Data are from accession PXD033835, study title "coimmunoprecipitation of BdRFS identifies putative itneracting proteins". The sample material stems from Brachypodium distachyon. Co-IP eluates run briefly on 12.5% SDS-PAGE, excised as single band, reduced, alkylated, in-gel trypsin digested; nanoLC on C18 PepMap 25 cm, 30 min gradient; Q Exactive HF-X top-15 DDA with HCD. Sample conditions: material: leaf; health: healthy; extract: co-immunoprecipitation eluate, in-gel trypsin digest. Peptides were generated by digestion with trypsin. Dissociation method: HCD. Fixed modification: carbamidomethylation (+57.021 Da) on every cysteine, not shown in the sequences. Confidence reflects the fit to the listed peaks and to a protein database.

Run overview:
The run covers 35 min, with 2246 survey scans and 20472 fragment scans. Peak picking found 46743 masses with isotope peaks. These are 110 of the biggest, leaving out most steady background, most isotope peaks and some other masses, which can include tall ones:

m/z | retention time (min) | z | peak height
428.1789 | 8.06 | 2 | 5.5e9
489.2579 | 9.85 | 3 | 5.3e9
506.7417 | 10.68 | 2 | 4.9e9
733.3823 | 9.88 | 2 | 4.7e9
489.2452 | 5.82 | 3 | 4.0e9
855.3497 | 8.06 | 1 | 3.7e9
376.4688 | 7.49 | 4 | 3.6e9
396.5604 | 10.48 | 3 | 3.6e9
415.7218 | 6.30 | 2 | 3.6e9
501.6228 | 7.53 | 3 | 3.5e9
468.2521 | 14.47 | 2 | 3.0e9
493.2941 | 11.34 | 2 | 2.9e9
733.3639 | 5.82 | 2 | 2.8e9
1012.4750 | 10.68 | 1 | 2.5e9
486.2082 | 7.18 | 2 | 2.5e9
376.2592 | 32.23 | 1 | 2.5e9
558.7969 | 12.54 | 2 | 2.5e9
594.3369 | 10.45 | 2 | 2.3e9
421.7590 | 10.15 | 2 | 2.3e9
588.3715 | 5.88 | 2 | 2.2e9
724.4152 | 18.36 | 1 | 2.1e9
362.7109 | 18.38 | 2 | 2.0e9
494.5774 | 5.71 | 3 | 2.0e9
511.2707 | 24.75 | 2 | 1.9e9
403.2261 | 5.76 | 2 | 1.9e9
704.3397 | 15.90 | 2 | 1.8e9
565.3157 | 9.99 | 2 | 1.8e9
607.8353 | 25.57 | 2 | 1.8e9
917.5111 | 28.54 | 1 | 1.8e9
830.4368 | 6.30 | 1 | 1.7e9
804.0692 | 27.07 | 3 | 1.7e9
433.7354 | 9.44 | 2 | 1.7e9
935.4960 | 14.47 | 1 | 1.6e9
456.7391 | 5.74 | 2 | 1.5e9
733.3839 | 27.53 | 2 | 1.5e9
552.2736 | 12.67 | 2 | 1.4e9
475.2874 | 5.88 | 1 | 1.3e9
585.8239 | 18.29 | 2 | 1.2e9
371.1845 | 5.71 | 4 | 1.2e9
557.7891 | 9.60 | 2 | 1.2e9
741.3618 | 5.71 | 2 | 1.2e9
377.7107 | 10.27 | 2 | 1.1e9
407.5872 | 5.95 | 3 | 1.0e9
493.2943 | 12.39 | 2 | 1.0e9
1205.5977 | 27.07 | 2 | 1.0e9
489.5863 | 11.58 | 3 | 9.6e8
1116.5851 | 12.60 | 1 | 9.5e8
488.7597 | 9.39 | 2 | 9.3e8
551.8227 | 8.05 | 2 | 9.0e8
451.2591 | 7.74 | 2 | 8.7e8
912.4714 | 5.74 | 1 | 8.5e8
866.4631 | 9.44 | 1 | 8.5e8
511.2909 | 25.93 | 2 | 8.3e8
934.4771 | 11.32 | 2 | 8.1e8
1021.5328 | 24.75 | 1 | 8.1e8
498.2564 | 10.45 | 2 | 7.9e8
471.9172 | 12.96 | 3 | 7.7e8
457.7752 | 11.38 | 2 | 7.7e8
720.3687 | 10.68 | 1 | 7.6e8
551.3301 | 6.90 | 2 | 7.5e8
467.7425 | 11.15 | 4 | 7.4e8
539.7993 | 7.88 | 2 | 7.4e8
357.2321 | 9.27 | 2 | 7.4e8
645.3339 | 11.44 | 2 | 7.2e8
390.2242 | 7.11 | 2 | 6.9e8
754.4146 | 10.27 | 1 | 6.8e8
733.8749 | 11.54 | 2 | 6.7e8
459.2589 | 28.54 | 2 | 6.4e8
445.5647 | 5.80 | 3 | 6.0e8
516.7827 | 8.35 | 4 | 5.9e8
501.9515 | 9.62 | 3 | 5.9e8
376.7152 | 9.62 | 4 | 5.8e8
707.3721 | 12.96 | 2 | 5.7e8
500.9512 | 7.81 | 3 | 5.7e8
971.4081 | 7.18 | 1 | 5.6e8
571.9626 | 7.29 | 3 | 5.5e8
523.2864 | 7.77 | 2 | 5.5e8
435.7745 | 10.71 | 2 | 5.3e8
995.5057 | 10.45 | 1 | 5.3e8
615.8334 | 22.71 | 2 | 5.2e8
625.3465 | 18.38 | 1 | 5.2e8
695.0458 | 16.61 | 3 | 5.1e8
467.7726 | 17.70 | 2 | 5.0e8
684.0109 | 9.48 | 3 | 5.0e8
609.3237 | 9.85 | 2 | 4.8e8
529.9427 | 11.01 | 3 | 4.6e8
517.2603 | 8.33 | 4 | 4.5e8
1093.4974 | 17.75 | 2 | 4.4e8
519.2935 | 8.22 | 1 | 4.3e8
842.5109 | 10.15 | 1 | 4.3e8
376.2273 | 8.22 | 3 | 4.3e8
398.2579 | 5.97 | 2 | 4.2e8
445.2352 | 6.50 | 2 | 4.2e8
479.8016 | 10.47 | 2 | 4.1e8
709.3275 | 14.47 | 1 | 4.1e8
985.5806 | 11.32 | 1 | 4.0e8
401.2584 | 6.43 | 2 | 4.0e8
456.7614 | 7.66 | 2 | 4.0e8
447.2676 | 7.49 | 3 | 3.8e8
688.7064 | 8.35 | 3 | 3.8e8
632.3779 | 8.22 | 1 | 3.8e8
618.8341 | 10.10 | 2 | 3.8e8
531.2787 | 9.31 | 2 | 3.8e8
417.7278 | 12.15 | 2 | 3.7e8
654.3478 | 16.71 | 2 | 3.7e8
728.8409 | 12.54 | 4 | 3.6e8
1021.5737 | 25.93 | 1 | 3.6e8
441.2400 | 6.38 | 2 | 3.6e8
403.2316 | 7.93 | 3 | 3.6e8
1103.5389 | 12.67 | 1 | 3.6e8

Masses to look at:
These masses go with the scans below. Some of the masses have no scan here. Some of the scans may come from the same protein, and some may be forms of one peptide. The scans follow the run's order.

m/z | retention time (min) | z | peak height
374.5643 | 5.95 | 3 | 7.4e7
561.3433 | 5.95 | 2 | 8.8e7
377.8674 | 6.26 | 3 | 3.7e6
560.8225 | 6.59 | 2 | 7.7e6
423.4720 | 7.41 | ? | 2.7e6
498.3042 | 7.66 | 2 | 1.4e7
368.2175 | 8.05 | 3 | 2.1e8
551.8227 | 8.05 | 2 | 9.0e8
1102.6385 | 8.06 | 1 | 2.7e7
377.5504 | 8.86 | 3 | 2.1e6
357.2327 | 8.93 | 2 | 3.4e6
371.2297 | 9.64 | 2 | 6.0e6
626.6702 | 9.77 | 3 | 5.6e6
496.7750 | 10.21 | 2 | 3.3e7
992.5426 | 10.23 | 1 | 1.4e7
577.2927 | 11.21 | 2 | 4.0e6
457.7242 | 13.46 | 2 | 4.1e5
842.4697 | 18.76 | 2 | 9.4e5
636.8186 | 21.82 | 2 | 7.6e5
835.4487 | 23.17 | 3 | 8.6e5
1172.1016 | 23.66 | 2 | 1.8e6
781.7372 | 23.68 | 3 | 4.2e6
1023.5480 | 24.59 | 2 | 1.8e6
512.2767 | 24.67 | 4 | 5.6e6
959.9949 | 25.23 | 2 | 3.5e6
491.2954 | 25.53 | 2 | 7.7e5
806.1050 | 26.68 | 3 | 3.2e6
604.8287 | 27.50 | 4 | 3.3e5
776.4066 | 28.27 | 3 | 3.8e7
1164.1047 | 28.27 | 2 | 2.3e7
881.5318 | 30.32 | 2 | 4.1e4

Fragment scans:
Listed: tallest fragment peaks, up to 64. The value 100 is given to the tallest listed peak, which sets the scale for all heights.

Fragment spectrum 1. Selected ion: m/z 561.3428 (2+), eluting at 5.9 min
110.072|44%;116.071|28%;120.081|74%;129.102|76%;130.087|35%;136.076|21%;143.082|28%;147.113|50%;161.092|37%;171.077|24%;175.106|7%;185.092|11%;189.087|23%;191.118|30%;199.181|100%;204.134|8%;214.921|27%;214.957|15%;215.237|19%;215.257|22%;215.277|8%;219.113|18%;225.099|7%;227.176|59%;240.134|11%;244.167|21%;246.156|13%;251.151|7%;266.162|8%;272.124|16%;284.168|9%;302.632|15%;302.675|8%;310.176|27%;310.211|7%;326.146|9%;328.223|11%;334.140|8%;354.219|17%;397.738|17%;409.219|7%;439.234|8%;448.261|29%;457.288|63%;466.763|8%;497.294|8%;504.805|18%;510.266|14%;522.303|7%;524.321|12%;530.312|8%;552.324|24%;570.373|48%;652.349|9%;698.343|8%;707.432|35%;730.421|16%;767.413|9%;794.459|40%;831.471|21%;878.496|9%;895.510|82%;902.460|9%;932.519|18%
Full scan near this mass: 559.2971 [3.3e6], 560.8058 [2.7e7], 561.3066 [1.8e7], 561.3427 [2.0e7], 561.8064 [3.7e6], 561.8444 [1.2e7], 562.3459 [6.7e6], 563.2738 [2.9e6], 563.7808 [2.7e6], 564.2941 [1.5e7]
Peak identities: y1 (147.113), y2 (244.167), y4 (457.288), y5 (570.373), y6 (707.432), y6++ (354.219), y7 (794.459), y7++ (397.738), y8 (895.510), y8++ (448.261), y9++ (504.805), b2 (227.176), b3 (328.223), y1-H2O (129.102), y1-NH3 (130.087), b3-H2O (310.211), a2 (199.181), internal TS-CO (161.092), internal TS-H2O (171.077), internal TS (189.087), internal SH (225.099), internal HL (251.151), internal TSH (326.146), internal LTSH (439.234), imm H (110.072)
Peptide candidates:
- ILTSHLGRPK (confidence 99%)

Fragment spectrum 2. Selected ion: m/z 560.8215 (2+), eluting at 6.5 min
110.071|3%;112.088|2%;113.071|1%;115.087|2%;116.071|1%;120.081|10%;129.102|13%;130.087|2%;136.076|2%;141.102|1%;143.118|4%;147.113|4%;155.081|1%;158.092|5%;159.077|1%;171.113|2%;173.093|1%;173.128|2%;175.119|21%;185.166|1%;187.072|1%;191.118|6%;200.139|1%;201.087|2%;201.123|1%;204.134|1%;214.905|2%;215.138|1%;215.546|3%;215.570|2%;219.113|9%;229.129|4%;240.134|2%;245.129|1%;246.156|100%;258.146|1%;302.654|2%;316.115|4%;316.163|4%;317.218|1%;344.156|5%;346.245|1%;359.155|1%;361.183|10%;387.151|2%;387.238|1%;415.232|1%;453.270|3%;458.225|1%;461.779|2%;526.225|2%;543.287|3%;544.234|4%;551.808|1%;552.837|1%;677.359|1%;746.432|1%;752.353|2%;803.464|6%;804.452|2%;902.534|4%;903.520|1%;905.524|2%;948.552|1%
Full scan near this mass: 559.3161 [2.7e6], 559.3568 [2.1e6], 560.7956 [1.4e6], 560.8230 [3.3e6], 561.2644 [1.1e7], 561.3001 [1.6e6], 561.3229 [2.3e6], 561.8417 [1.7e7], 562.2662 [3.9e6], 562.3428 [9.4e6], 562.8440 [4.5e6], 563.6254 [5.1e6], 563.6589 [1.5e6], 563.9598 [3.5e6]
Peak identities: y1 (147.113), y3 (346.245), y7 (746.432), y8 (803.464), y9 (902.534), b2 (219.113), y1-H2O (129.102), y1-NH3 (130.087), a2 (191.118), prec-H2O++ (551.808), imm F (120.081)
Peptide candidates:
- FAVGTEAVAKK (confidence 99%)

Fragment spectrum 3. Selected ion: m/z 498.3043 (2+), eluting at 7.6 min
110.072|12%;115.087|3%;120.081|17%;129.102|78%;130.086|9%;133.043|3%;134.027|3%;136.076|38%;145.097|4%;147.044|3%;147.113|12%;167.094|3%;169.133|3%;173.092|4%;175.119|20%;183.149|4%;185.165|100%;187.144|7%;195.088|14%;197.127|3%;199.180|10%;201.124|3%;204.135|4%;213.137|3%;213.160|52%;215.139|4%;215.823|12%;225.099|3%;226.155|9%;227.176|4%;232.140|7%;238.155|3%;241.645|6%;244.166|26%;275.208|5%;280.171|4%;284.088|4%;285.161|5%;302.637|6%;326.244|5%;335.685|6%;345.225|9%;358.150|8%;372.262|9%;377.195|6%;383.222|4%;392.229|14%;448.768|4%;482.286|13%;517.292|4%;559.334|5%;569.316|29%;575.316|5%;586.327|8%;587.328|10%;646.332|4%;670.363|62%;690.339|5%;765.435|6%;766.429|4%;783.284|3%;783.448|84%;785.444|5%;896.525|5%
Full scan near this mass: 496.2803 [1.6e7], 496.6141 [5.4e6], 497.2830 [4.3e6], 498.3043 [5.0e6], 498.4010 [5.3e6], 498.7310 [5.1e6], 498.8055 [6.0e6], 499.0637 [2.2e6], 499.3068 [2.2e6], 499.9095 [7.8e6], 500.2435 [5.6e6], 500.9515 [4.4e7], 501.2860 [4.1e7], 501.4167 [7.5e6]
Peak identities: y1 (175.119), y2 (232.140), y3 (345.225), y4 (482.286), y4++ (241.645), y5 (569.316), y5++ (285.161), y6 (670.363), y6++ (335.685), y7 (783.448), y7++ (392.229), y8 (896.525), y8++ (448.768), b2 (213.160), b3 (326.244), y7-H2O (765.435), y7-H2O++ (383.222), a2 (185.165), internal LT-CO (187.144), internal LT-H2O (197.127), internal IL-CO (199.180), internal LT (215.139), internal SH (225.099), internal IL (227.176), imm H (110.072)
Peptide candidates:
- VILTSHLGR (confidence 99%)

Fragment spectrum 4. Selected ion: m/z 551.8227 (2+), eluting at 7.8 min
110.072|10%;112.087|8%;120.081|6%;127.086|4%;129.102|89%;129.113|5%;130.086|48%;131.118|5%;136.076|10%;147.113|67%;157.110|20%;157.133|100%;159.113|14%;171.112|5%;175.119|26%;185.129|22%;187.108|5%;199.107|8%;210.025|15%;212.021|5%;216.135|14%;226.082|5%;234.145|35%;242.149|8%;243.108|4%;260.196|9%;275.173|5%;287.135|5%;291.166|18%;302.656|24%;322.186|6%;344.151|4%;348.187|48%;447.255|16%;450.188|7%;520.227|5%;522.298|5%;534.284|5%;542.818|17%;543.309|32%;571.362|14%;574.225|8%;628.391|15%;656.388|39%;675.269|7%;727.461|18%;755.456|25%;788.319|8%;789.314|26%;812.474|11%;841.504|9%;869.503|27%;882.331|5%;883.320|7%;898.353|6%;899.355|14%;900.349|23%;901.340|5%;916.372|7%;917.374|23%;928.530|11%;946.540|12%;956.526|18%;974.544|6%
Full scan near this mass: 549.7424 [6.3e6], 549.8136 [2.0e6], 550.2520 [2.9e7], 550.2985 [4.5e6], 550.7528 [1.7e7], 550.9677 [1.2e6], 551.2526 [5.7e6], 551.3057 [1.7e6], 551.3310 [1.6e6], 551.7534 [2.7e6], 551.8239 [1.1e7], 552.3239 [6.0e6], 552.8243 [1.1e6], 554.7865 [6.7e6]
Peak identities: y1 (147.113), y2 (234.145), y3 (291.166), y4 (348.187), y5 (447.255), y10 (946.540), b5 (543.309), b6 (656.388), b7 (755.456), b8 (812.474), b9 (869.503), b10 (956.526), y1-H2O (129.102), y1-NH3 (130.086), y2-H2O (216.135), y10-H2O (928.530), a1 (129.113), a6 (628.391), a7 (727.461), a9 (841.504), prec-H2O++ (542.818), internal AI-CO (157.133), internal AI (185.129), imm R-NH3 (112.087), imm F (120.081)
Peptide candidates:
- RPFAAIVGGSK (confidence 99%)

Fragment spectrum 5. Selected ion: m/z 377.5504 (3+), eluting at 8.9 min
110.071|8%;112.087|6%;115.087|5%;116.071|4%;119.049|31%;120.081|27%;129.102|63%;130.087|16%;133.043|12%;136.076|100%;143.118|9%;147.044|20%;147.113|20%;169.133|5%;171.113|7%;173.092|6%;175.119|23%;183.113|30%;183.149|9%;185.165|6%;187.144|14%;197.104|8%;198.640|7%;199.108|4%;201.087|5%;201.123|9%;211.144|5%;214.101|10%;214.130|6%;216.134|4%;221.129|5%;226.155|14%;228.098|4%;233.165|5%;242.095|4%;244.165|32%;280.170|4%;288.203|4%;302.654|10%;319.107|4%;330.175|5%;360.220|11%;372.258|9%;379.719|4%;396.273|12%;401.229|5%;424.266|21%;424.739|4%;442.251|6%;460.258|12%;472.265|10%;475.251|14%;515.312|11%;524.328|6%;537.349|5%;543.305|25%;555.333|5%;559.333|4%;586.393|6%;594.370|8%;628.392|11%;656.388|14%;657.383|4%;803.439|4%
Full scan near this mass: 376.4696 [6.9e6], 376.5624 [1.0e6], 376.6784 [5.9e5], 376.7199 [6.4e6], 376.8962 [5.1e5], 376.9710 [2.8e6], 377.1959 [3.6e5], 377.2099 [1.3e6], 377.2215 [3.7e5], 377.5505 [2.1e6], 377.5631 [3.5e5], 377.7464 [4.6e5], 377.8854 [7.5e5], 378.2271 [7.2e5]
Against scan 4, this peptide measures about 28.00 Da heavier. Shared peaks include scan 4's b5, b6 and y1. Moved by the same mass: that scan's y5 to 475.251.
Peak identities: y1 (147.113), y5 (475.251), b3 (401.229), b4 (472.265), b5 (543.305), b6 (656.388), y1-H2O (129.102), y1-NH3 (130.087), a5 (515.312), a6 (628.392), imm R-NH3 (112.087), imm F (120.081)
Peptide candidates:
- RPFAAIVGGS[+27.9949]K (confidence 60%)

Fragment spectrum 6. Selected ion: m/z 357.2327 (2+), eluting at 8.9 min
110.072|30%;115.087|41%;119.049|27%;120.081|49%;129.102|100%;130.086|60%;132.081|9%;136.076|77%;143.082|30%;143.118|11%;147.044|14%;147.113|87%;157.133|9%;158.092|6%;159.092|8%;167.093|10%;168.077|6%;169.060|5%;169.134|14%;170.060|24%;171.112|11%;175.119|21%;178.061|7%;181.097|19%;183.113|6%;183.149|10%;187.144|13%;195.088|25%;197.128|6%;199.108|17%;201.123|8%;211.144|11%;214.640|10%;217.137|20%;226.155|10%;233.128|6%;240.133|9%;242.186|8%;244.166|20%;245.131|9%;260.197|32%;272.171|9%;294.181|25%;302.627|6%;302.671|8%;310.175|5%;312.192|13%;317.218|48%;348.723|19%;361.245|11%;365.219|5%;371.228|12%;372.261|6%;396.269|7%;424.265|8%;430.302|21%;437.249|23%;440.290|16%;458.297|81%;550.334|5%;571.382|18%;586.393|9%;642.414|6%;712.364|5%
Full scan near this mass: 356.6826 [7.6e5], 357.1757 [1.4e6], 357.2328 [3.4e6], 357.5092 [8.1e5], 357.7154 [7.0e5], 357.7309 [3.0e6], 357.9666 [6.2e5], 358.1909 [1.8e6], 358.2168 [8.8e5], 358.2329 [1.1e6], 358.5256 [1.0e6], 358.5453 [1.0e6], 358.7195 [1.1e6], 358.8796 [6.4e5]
Peak identities: y1 (147.113), y2 (260.197), y3 (361.245), y4 (458.297), y5 (571.382), y6 (642.414), b2 (143.082), y1-H2O (129.102), y1-NH3 (130.086), y2-H2O (242.186), y4-H2O (440.290), a2 (115.087), internal IPT-H2O (294.181), internal IPT (312.192)
Peptide candidates:
- AAIPTIK (confidence 99%)

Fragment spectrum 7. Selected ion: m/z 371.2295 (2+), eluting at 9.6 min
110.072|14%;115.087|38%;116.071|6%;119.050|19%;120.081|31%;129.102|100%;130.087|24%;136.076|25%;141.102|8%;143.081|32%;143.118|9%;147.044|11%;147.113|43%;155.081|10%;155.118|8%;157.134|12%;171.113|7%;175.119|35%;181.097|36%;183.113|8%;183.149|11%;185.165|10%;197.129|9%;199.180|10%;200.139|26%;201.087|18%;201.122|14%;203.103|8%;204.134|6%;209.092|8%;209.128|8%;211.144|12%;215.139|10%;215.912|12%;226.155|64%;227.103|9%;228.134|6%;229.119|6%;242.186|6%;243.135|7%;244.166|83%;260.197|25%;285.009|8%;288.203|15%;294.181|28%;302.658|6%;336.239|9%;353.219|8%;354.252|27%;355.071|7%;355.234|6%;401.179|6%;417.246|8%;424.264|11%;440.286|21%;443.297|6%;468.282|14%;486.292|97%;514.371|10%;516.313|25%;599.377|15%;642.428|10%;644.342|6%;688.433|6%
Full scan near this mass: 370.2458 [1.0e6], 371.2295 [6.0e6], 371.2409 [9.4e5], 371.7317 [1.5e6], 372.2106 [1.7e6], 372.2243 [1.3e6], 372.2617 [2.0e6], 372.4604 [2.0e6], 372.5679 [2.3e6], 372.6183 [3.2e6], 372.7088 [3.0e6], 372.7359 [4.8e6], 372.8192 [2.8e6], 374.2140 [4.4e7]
Relative to scan 6, this peptide measures about 27.99 Da heavier. The peaks in common include scan 6's b2, y1 and y2. Shifted by that mass: that scan's y4 to 486.292, y5 to 599.377.
Peak identities: y1 (147.113), y2 (260.197), y4 (486.292), y5 (599.377), b2 (143.081), b4 (353.219), y1-H2O (129.102), y1-NH3 (130.087), y2-H2O (242.186), y4-H2O (468.282), a2 (115.087)
Peptide candidates:
- AAIPT[+27.9949]IK (confidence 90%)

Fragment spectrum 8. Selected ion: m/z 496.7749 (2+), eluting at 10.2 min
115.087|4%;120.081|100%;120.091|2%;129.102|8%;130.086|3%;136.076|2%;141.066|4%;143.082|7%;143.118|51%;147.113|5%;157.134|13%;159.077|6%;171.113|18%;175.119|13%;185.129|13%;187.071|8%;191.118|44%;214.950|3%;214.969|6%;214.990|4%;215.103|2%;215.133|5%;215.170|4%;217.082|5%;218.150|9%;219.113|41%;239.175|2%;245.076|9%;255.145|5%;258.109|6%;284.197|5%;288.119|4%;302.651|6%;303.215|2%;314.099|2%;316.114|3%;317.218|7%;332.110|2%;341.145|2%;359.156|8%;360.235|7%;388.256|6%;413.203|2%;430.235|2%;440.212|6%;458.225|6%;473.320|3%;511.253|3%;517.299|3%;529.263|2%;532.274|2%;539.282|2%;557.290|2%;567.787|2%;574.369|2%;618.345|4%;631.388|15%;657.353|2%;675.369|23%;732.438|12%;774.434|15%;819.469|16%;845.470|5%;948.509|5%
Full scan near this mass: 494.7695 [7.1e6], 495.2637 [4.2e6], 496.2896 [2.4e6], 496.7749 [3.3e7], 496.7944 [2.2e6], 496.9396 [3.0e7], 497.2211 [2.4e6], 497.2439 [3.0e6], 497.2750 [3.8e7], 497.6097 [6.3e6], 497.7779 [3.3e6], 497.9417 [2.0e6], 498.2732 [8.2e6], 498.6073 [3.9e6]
Relative to scan 2, this peptide measures about 128.09 Da lighter. Recurring here: that scan's b2 and y1. Moved by the same mass: scan 2's y3 to 218.150 (y2 here), y7 to 618.345 (y6 here), y8 to 675.369 (y7 here), y9 to 774.434 (y8 here).
Peak identities: y1 (147.113), y2 (218.150), y3 (317.218), y4 (388.256), y5 (517.299), y6 (618.345), y7 (675.369), y8 (774.434), y9 (845.470), b2 (219.113), y1-H2O (129.102), y1-NH3 (130.086), y7-H2O (657.353), a2 (191.118), internal GT-H2O (141.066), internal AV-CO (143.118), internal GT (159.077), internal AV (171.113), internal GTE (288.119), internal GTEA (359.156), imm F (120.081)
Peptide candidates:
- FAVGTEAVAK (confidence 99%)

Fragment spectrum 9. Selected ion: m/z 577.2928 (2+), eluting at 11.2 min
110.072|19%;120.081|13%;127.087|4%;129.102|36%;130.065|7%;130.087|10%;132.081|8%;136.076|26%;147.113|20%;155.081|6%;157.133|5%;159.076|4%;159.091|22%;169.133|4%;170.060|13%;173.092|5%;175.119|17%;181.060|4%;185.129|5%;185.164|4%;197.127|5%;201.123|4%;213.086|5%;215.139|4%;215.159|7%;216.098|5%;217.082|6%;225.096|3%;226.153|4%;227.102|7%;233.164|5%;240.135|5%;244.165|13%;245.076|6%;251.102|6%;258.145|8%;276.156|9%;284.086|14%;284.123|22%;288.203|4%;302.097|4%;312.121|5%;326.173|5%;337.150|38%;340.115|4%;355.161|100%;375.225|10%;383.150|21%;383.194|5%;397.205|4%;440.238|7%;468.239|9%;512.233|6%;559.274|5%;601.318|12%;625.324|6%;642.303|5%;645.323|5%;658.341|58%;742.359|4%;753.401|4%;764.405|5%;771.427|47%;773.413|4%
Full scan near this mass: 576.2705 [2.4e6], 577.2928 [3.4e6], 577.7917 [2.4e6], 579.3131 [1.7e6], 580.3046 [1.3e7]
Peak identities: y1 (147.113), y2 (276.156), y3 (375.225), y5 (601.318), y6 (658.341), y7 (771.427), b3 (284.086), y1-H2O (129.102), y1-NH3 (130.087), y2-H2O (258.145), internal GPE (284.123), internal D[-18.0106]DV (312.121), internal PEV (326.173), internal GPEV (383.194), internal IGPE (397.205)
Peptide candidates:
- AD[-18.0106]DVIGPEVEK (confidence 45%)
- ADD[-18.0106]VIGPEVEK (confidence 45%)
The fragments leave the site open.

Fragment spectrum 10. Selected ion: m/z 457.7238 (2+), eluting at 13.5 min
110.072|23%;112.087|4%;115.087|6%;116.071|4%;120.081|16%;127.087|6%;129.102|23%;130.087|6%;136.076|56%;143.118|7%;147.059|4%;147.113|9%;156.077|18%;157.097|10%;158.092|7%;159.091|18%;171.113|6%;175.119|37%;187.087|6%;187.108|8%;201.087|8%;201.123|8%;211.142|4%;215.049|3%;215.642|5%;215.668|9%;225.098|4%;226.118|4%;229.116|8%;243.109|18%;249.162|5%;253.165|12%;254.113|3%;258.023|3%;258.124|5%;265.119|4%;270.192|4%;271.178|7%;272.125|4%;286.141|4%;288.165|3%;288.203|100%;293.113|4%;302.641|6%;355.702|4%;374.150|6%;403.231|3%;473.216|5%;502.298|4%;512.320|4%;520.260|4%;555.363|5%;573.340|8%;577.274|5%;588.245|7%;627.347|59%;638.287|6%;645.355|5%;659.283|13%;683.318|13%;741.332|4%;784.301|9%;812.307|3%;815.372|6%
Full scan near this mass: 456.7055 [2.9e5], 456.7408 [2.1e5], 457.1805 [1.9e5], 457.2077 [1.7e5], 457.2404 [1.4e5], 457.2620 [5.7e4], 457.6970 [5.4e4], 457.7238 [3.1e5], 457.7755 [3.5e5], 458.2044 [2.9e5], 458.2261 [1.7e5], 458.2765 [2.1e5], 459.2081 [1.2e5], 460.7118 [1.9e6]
Peak identities: y1 (156.077), y2 (243.109), y3 (374.150), y4 (473.216), y5 (588.245), y6 (659.283), y8 (815.372), b2 (157.097), y2-H2O (225.098), a2 (129.102), imm H (110.072)
Peptide candidates:
- VGVADVMSH (confidence 99%)

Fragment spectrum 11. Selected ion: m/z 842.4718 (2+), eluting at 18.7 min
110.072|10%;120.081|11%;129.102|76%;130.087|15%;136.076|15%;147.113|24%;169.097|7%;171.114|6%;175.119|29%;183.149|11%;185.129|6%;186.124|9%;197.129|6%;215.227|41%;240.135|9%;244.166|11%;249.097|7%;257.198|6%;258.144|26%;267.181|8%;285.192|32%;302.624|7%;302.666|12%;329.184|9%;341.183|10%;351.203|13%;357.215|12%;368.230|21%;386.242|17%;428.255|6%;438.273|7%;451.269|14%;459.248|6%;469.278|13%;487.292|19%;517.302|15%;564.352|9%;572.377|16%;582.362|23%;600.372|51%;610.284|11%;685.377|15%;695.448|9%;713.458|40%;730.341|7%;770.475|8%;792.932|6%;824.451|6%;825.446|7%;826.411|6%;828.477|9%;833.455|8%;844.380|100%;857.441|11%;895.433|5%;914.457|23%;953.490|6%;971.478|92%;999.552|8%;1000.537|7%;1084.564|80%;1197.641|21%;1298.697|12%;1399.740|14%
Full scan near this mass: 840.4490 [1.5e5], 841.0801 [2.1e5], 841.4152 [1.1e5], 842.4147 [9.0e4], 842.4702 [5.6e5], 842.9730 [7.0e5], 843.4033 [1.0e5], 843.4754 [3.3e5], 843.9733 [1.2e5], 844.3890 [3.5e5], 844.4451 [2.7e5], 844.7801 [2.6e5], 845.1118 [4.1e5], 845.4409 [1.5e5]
Peak identities: y1 (147.113), y2 (258.144), y3 (357.215), y4 (428.255), y7 (685.377), y9 (857.441), y10 (914.457), y11 (971.478), y12 (1084.564), y13 (1197.641), y14 (1298.697), y15 (1399.740), b2 (186.124), b3 (285.192), b4 (386.242), b5 (487.292), b6 (600.372), b7 (713.458), b8 (770.475), b11 (999.552), y1-H2O (129.102), y1-NH3 (130.087), y2-H2O (240.135), b2-NH3 (169.097), b3-H2O (267.181), b4-H2O (368.230), b5-H2O (469.278), b6-H2O (582.362), b7-H2O (695.448), a3 (257.198), a6 (572.377), prec-H2O++ (833.455), internal IG (171.114), internal SVAA (329.184)
Peptide candidates:
- KGVTTIIGGGDSVAAVE[-18.0106]K (confidence 85%)

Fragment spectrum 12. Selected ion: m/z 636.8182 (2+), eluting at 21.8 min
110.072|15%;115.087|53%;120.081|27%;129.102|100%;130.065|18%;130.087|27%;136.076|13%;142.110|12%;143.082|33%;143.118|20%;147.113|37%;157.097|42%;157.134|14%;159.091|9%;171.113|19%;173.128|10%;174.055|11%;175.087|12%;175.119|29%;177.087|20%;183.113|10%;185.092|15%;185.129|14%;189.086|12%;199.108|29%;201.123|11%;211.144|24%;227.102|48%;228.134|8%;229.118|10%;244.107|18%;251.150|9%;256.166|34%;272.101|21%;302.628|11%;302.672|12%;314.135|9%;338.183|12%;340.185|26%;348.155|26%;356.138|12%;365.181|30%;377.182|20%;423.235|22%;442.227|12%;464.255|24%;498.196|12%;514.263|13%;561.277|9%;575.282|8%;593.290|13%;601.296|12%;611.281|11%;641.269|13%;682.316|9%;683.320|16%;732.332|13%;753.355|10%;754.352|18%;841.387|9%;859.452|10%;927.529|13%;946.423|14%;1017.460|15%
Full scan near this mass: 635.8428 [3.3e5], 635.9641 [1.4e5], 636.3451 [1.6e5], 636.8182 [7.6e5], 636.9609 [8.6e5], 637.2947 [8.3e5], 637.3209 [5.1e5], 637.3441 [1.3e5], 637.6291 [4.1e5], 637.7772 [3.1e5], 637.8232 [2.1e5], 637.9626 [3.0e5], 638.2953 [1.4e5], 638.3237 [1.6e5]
Against scan 10, this peptide measures about 358.19 Da heavier. Shared peaks include scan 10's b2. Moved by the same mass: scan 10's y1 to 514.263 (y5 here), y2 to 601.296 (y6 here), y3 to 732.332 (y7 here), y5 to 946.423 (y9 here), y6 to 1017.460 (y10 here).
Peak identities: y2 (177.087), y5 (514.263), y6 (601.296), y7 (732.332), y9 (946.423), y10 (1017.460), b2 (157.097), b3 (256.166), b5 (442.227), a2 (129.102), internal GVA (228.134), internal SHI (338.183), internal MSH (356.138), imm H (110.072)
Peptide candidates:
- VGVADVMSHISTG (confidence 99%)

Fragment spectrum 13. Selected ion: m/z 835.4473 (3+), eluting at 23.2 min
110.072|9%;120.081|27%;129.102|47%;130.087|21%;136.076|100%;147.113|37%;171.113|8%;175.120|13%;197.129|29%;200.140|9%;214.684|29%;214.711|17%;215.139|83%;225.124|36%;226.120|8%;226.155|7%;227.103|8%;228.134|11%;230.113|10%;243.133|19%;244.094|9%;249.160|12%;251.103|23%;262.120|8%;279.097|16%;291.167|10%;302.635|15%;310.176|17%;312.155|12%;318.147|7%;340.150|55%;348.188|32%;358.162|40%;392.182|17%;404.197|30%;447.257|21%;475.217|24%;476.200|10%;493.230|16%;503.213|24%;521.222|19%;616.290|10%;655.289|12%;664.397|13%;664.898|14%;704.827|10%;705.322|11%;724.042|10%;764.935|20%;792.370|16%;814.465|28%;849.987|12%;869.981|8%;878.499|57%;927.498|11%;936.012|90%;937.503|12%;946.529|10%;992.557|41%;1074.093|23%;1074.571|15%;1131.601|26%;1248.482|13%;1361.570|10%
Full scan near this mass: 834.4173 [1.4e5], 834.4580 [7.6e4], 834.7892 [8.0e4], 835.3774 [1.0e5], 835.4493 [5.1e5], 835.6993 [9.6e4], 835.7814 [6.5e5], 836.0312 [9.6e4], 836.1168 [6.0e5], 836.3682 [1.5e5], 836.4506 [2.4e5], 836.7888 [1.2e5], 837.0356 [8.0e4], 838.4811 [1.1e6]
Relative to scan 4, the neutral mass is about 1401.69 Da heavier. Shared peaks include that scan's y1, y3, y4, y5 and y10.
Peak identities: y1 (147.113), y3 (291.167), y4 (348.188), y5 (447.257), y10 (946.529), y13++ (664.397), y15++ (764.935), y16++ (814.465), y17++ (849.987), y18++ (878.499), y19++ (936.012), y20++ (992.557), y21++ (1074.093), y22++ (1131.601), b2 (243.133), b3 (358.162), b4 (521.222), y1-H2O (129.102), y1-NH3 (130.087), y18-NH3++ (869.981), y19-NH3++ (927.498), b2-H2O (225.124), b3-H2O (340.150), b4-H2O (503.213), a2 (215.139), a4 (493.230), internal AV (171.113), internal PK (226.155), internal GAV (228.134), internal DGA (244.094), internal DY-CO (251.103), internal DY (279.097), internal LDY (392.182), imm F (120.081), imm Y (136.076), y13++ M+1 (664.898)
Peptide candidates:
- ELDYLDGAVSNPKRPFAAIVGGSK (confidence 99%)

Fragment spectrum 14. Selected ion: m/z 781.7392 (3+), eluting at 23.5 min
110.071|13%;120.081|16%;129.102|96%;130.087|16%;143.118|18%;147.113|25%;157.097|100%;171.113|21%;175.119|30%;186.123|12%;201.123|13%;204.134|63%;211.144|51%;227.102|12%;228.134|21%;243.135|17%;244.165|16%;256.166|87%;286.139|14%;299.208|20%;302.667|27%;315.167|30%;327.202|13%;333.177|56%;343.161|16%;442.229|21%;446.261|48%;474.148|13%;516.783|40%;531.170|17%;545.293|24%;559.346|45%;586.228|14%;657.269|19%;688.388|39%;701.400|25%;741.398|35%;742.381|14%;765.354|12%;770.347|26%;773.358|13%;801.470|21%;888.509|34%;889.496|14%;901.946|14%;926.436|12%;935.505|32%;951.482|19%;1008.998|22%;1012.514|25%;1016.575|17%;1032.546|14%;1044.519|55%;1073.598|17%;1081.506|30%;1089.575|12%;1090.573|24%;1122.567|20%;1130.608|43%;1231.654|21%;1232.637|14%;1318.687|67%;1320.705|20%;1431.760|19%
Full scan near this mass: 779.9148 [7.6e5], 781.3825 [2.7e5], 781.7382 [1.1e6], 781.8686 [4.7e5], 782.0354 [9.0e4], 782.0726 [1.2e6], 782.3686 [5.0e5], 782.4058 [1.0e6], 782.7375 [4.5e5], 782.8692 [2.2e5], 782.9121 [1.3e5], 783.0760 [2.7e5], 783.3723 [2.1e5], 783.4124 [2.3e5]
Relative to scan 12, the neutral mass is about 1070.57 Da heavier. The peaks in common include that scan's b2, b3 and b5.
Peak identities: y1 (147.113), y2 (204.134), y3 (333.177), y4 (446.261), y5 (559.346), y6 (688.388), y7 (801.470), y8 (888.509), y12 (1130.608), y13 (1231.654), y14 (1318.687), y15 (1431.760), y18++ (901.946), y19++ (951.482), y20++ (1008.998), y21++ (1044.519), y23++ (1122.567), b2 (157.097), b3 (256.166), b4 (327.202), b5 (442.229), y1-NH3 (130.087), y2-H2O (186.123), y3-H2O (315.167), y21-CH4SO++ (1012.514), a2 (129.102), a4 (299.208), internal VA-CO (143.118), internal VA (171.113), internal IS (201.123), internal GVA (228.134), internal LE (243.135), internal VAD (286.139), internal GVAD (343.161), imm H (110.071)
Peptide candidates:
- VGVADVM[+15.9949]SHISTGGGASLELLEGK (confidence 99%)

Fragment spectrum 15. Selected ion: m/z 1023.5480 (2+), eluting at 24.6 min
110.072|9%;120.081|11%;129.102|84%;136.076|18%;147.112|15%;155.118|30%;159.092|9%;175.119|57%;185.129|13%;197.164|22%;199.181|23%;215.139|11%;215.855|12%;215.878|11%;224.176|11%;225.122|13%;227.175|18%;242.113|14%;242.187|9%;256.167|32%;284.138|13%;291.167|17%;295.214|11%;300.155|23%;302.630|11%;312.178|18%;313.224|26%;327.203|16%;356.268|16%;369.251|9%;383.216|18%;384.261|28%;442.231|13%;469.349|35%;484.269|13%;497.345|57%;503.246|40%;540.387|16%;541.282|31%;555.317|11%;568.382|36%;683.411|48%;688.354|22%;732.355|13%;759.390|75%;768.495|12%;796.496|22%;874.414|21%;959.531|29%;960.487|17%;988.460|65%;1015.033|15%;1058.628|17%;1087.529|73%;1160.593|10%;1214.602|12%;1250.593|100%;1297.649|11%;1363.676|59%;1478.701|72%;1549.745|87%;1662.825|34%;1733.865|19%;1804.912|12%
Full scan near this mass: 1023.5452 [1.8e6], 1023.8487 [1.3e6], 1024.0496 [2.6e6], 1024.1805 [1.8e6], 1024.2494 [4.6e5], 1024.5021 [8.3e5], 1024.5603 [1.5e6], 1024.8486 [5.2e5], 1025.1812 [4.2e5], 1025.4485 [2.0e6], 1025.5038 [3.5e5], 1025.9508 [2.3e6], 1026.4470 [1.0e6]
Peak identities: y1 (175.119), y2 (312.178), y3 (383.216), y5 (541.282), y6 (688.354), y7 (759.390), y8 (874.414), y9 (988.460), y10 (1087.529), y11 (1250.593), y12 (1363.676), y13 (1478.701), y14 (1549.745), y15 (1662.825), y16 (1733.865), y17 (1804.912), b2 (242.187), b3 (313.224), b4 (384.261), b5 (497.345), b6 (568.382), b7 (683.411), b8 (796.496), b10 (1058.628), b2-H2O (224.176), b3-H2O (295.214), a4 (356.268), a5 (469.349), a6 (540.387), a8 (768.495), prec-NH3++ (1015.033), internal LA (185.129), internal LAA (256.167), internal LAD (300.155), internal AALA (327.203), internal LAAL (369.251), imm H (110.072), imm F (120.081), imm Y (136.076)
Peptide candidates:
- KLAALADLYVNDAFGTAHR (confidence 99%)

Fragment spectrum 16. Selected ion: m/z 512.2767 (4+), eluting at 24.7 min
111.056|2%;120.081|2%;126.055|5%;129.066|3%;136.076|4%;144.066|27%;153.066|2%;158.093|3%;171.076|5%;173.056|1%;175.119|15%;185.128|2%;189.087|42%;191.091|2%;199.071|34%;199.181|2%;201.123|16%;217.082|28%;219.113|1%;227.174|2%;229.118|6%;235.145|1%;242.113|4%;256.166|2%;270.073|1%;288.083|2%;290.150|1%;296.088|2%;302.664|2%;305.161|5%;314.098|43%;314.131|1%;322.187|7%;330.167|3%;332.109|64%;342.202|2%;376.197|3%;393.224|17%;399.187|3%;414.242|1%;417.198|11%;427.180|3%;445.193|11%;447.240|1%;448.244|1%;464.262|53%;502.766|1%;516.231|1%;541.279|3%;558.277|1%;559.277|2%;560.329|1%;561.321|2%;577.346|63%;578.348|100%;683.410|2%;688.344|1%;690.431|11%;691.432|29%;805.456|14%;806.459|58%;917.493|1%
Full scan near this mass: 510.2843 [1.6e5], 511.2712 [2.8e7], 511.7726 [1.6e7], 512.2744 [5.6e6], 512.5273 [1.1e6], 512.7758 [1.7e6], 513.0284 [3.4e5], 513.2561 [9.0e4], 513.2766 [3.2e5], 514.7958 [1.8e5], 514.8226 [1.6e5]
Same neutral mass as scan 15, at another charge and at about the same time. Recurring here: that scan's b7, y1, y5 and y6.
Peak identities: y1 (175.119), y5 (541.279), y6 (688.344), b7 (683.410), b7++ (342.202), y1-NH3 (158.093), imm F (120.081), imm Y (136.076)
Peptide candidates:
- KLAALADLYVNDAFGTAHR (confidence 60%)

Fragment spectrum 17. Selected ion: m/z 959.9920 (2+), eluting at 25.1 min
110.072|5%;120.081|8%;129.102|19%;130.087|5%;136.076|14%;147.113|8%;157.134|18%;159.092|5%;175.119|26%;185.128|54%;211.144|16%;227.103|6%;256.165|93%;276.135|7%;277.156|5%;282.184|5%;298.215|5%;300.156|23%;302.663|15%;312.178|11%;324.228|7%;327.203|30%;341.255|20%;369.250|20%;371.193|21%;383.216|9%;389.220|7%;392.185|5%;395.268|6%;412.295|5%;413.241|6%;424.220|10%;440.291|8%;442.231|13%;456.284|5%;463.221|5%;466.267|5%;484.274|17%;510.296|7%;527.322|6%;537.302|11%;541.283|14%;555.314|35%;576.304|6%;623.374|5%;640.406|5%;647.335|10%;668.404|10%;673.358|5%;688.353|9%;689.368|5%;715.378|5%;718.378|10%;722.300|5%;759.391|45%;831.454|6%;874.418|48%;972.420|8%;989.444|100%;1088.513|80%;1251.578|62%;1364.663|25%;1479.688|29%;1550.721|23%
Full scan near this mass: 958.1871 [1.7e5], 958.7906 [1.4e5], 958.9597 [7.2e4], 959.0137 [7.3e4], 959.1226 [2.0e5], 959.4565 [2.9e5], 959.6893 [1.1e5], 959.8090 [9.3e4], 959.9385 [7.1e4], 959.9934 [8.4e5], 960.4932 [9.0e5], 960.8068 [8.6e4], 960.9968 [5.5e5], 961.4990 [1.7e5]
Compared with scan 15, the neutral mass is about 127.11 Da lighter. The peaks in common include that scan's y1, y2, y3, y5, y6, y7 and y8.
Peak identities: y1 (175.119), y2 (312.178), y3 (383.216), y5 (541.283), y6 (688.353), y7 (759.391), y8 (874.418), y9 (989.444), y10 (1088.513), y11 (1251.578), y12 (1364.663), y13 (1479.688), y14 (1550.721), b2 (185.128), b3 (256.165), b4 (369.250), b5 (440.291), b6 (555.314), b7 (668.404), b8 (831.454), y9-NH3 (972.420), b6-H2O (537.302), a2 (157.134), a4 (341.255), a5 (412.295), a6 (527.322), a7 (640.406), internal AFG (276.135), internal LY (277.156), internal LAD (300.156), internal AALA (327.203), internal ALAD (371.193), internal DLY (392.185), internal LADL (413.241), internal ADLY (463.221), imm H (110.072), imm F (120.081), imm Y (136.076)
Peptide candidates:
- LAALADLYVN[+0.9840]DAFGTAHR (confidence 99%)

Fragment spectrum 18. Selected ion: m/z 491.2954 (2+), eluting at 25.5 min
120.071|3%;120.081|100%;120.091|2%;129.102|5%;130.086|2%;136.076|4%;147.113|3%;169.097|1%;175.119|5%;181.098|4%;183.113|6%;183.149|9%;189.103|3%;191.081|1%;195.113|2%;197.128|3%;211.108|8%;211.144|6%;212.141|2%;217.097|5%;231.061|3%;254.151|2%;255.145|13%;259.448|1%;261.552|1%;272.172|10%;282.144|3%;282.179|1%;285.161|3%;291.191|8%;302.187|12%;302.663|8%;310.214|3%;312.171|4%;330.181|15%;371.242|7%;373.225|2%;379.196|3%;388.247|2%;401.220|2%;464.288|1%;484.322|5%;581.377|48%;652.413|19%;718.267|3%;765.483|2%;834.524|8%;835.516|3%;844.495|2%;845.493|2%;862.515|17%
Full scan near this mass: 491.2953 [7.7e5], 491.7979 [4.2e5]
Peak identities: y1 (175.119), y2 (272.172), y3 (371.242), y4 (484.322), y5 (581.377), y5++ (291.191), y6 (652.413), y8 (834.524), b2 (217.097), b3 (330.181), b4 (401.220), y2-NH3 (255.145), b3-H2O (312.171), a2 (189.103), a3 (302.187), a4 (373.225), internal AP (169.097), internal S[-18.0106]L (183.113), internal PL-CO (183.149), internal VP (197.128), internal PL (211.144), internal S[-18.0106]LA (254.151), internal LAP (282.179), internal PLV (310.214), imm F (120.081)
Peptide candidates:
- FS[-18.0106]LAPLVPR (confidence 90%)

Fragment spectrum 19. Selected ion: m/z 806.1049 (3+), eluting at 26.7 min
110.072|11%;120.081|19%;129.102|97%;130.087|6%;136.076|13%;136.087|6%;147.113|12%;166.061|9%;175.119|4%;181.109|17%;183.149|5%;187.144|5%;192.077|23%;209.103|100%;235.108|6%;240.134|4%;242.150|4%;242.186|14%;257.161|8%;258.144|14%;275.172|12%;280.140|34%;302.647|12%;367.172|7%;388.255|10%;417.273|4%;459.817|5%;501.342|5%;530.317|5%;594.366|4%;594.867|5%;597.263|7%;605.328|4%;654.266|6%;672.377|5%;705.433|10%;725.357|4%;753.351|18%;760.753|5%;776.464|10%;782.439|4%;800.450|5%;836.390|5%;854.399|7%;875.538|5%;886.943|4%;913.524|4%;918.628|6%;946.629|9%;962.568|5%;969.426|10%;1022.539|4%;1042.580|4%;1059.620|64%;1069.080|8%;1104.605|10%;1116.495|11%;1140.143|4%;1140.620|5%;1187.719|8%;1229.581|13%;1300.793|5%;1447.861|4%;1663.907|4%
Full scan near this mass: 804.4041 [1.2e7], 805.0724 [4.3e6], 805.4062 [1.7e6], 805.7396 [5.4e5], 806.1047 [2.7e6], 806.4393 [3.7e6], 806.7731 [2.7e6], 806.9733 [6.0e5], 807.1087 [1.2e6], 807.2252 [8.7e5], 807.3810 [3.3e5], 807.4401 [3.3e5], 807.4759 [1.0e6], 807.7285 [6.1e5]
Peak identities: y1 (147.113), y2 (275.172), y3 (388.255), y4 (501.342), y6 (705.433), y7 (776.464), y8 (875.538), y9 (962.568), y10 (1059.620), y10++ (530.317), y11 (1187.719), y11++ (594.366), y12 (1300.793), y13 (1447.861), y20++ (1069.080), y21++ (1104.605), b2 (209.103), b3 (280.140), b4 (367.172), b6 (597.263), b8 (753.351), b9 (854.399), b10 (969.426), b11 (1116.495), b12 (1229.581), y1-H2O (129.102), y1-NH3 (130.087), y2-H2O (257.161), y2-NH3 (258.144), b9-H2O (836.390), a2 (181.109), a8 (725.357), internal LQ (242.150), internal LK (242.186), imm H (110.072), imm F (120.081), y11++ M+1 (594.867)
Peptide candidates:
- AHASTEGVTN[+0.9840]FLKPSVAGFLLQK (confidence 99%)

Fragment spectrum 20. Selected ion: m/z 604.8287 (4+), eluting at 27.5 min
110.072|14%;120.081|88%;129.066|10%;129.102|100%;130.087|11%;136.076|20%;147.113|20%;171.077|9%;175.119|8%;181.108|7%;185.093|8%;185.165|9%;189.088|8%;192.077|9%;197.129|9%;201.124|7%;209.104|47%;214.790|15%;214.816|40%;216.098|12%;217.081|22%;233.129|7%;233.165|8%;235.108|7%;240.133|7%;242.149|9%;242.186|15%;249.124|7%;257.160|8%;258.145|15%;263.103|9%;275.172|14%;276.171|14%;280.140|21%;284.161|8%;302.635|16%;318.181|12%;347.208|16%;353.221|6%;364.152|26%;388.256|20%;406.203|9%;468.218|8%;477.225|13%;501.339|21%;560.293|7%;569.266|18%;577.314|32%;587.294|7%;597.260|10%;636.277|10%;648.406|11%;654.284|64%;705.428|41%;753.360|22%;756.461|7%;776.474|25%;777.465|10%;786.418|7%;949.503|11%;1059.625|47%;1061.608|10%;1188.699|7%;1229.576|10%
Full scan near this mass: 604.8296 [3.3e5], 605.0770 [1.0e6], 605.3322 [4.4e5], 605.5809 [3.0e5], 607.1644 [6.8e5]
Same neutral mass as scan 19, at another charge. Recurring here: scan 19's b12, y1, y2, y3, y4, y6, y7 and y10.
Peak identities: y1 (147.113), y2 (275.172), y3 (388.256), y4 (501.339), y5 (648.406), y6 (705.428), y6++ (353.221), y7 (776.474), y10 (1059.625), b2 (209.104), b3 (280.140), b5 (468.218), b6 (597.260), b7 (654.284), b8 (753.360), b12 (1229.576), y1-H2O (129.102), y1-NH3 (130.087), y2-H2O (257.160), y2-NH3 (258.145), b7-H2O (636.277), a2 (181.108), a6 (569.266), internal AG (129.066), internal ST-H2O (171.077), internal PS (185.093), internal ST (189.088), internal VT (201.124), internal TN[+0.9840] (217.081), internal N[+0.9840]F-CO (235.108), internal LQ (242.149), internal LK (242.186), internal N[+0.9840]F (263.103), internal PSV (284.161), internal GFL (318.181), internal TN[+0.9840]F (364.152), imm H (110.072), imm F (120.081)
Peptide candidates:
- AHASTEGVTN[+0.9840]FLKPSVAGFLLQK (confidence 85%)

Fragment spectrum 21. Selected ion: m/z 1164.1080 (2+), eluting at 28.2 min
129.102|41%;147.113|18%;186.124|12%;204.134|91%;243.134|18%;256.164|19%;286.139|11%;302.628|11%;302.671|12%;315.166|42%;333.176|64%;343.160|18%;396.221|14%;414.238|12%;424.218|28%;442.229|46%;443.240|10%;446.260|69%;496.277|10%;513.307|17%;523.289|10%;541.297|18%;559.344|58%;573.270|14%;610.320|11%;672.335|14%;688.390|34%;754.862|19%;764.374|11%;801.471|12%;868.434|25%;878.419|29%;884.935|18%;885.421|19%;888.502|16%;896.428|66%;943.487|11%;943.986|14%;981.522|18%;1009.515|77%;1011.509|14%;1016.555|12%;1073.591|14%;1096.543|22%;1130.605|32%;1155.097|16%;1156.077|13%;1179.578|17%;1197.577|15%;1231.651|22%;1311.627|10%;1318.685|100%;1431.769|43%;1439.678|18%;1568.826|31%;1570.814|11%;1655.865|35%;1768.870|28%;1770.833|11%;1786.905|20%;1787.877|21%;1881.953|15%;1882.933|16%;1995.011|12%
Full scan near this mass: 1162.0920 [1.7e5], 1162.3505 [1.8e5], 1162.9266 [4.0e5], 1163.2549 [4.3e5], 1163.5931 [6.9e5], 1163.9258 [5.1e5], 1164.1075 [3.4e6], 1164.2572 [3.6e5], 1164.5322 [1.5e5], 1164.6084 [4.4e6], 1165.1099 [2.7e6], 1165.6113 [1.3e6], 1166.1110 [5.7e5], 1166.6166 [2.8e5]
Relative to scan 14, this peptide measures about 15.99 Da lighter. Recurring here: scan 14's y5, y6, y7, y8, y12, y13, y14 and y15. Shifted by that mass, divided by the ion's charge: scan 14's y19++ to 943.487.
Peak identities: y1 (147.113), y2 (204.134), y3 (333.176), y4 (446.260), y5 (559.344), y6 (688.390), y7 (801.471), y8 (888.502), y10 (1016.555), y11 (1073.591), y12 (1130.605), y13 (1231.651), y14 (1318.685), y15 (1431.769), y16 (1568.826), y17 (1655.865), y18 (1786.905), y19++ (943.487), b3 (256.164), b5 (442.229), b6 (541.297), b7 (672.335), b9 (896.428), b10 (1009.515), b11 (1096.543), b14 (1311.627), b16 (1439.678), b19++ (884.935), b20 (1881.953), b21 (1995.011), y2-H2O (186.124), y3-H2O (315.166), b5-H2O (424.218), b6-H2O (523.289), b9-H2O (878.419), b12-H2O (1179.578), b17-H2O++ (754.862), a2 (129.102), a9 (868.434), a10 (981.522), prec-H2O++ (1155.097), internal LE (243.134), internal VAD (286.139), internal GVAD (343.160), y19++ M+1 (943.986)
Peptide candidates:
- VGVADVMSHISTGGGASLELLEGK (confidence 99%)

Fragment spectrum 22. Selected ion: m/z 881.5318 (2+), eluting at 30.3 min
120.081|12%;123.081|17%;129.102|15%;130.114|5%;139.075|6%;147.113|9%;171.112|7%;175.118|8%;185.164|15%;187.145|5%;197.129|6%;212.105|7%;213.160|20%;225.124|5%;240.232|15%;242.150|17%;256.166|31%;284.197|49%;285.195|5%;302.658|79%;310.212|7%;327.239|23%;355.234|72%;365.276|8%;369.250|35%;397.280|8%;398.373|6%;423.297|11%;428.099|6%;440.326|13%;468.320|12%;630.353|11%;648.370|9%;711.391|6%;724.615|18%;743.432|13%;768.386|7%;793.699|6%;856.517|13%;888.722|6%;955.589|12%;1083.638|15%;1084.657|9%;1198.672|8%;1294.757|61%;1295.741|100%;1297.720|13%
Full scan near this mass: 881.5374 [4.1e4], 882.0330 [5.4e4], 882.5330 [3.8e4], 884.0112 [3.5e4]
Peak identities: y1 (175.118), y5 (630.353), y6 (743.432), y7 (856.517), y8 (955.589), y10 (1083.638), y12 (1294.757), b2 (213.160), b3 (284.197), b4 (355.234), b5 (468.320), a2 (185.164), a4 (327.239), internal VAA (242.150), internal AAL (256.166), internal AVLL (397.280)
Peptide candidates:
- LVAALPNGAVLLLENVR (confidence 99%)

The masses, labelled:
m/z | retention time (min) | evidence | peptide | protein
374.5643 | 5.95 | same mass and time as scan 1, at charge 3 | ILTSHLGRPK | Phosphoglycerate kinase (I1HI26)
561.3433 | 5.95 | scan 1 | ILTSHLGRPK | Phosphoglycerate kinase (I1HI26)
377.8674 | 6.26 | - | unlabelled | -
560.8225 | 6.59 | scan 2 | FAVGTEAVAKK | Phosphoglycerate kinase (I1HI26)
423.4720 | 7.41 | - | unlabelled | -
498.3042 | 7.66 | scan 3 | VILTSHLGR | Phosphoglycerate kinase (I1HI26)
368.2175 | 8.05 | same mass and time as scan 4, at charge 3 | RPFAAIVGGSK | Phosphoglycerate kinase (I1HI26)
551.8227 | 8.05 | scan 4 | RPFAAIVGGSK | Phosphoglycerate kinase (I1HI26)
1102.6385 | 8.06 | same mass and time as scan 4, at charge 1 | RPFAAIVGGSK | Phosphoglycerate kinase (I1HI26)
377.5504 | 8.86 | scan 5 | RPFAAIVGGS[+27.9949]K (uncertain) | Phosphoglycerate kinase (I1HI26), if the peptide is right
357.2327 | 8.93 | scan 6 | AAIPTIK | Phosphoglycerate kinase (I1HI26)
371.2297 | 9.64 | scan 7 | AAIPT[+27.9949]IK | Phosphoglycerate kinase (I1HI26)
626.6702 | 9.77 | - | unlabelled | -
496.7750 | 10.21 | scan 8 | FAVGTEAVAK | Phosphoglycerate kinase (I1HI26)
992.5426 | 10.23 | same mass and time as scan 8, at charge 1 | FAVGTEAVAK | Phosphoglycerate kinase (I1HI26)
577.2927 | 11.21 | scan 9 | AD[-18.0106]DVIGPEVEK (site uncertain) | Phosphoglycerate kinase (I1HI26)
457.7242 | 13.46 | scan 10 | VGVADVMSH | Phosphoglycerate kinase (I1HI26)
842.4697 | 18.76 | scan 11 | KGVTTIIGGGDSVAAVE[-18.0106]K | Phosphoglycerate kinase (I1HI26)
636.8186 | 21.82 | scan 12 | VGVADVMSHISTG | Phosphoglycerate kinase (I1HI26)
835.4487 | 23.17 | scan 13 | ELDYLDGAVSNPKRPFAAIVGGSK | Phosphoglycerate kinase (I1HI26)
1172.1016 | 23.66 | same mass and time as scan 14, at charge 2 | VGVADVM[+15.9949]SHISTGGGASLELLEGK | Phosphoglycerate kinase (I1HI26)
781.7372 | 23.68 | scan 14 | VGVADVM[+15.9949]SHISTGGGASLELLEGK | Phosphoglycerate kinase (I1HI26)
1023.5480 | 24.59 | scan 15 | KLAALADLYVNDAFGTAHR | Phosphoglycerate kinase (I1HI26)
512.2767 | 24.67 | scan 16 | KLAALADLYVNDAFGTAHR (uncertain) | Phosphoglycerate kinase (I1HI26), if the peptide is right
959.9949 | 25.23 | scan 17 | LAALADLYVN[+0.9840]DAFGTAHR | Phosphoglycerate kinase (I1HI26)
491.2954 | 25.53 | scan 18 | FS[-18.0106]LAPLVPR | Phosphoglycerate kinase (I1HI26)
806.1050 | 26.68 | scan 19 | AHASTEGVTN[+0.9840]FLKPSVAGFLLQK | Phosphoglycerate kinase (I1HI26)
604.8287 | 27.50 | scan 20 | AHASTEGVTN[+0.9840]FLKPSVAGFLLQK | Phosphoglycerate kinase (I1HI26)
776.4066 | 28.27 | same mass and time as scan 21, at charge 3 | VGVADVMSHISTGGGASLELLEGK | Phosphoglycerate kinase (I1HI26)
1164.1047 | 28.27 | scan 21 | VGVADVMSHISTGGGASLELLEGK | Phosphoglycerate kinase (I1HI26)
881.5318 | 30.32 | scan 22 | LVAALPNGAVLLLENVR | Phosphoglycerate kinase (I1HI26)

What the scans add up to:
- Scans 1, 2, 3, 4, 6, 7, 8, 9, 10, 11, 12, 13, 14, 15, 17, 18, 19, 20, 21 and 22: 17 peptides of Phosphoglycerate kinase (LOC100831948, I1HI26). These scans cover residues 117-123, 132-142, 148-156, 168-195, 210-275, 405-415 and 422-463 of its 482 residues. Scans 5 and 16 may belong here too.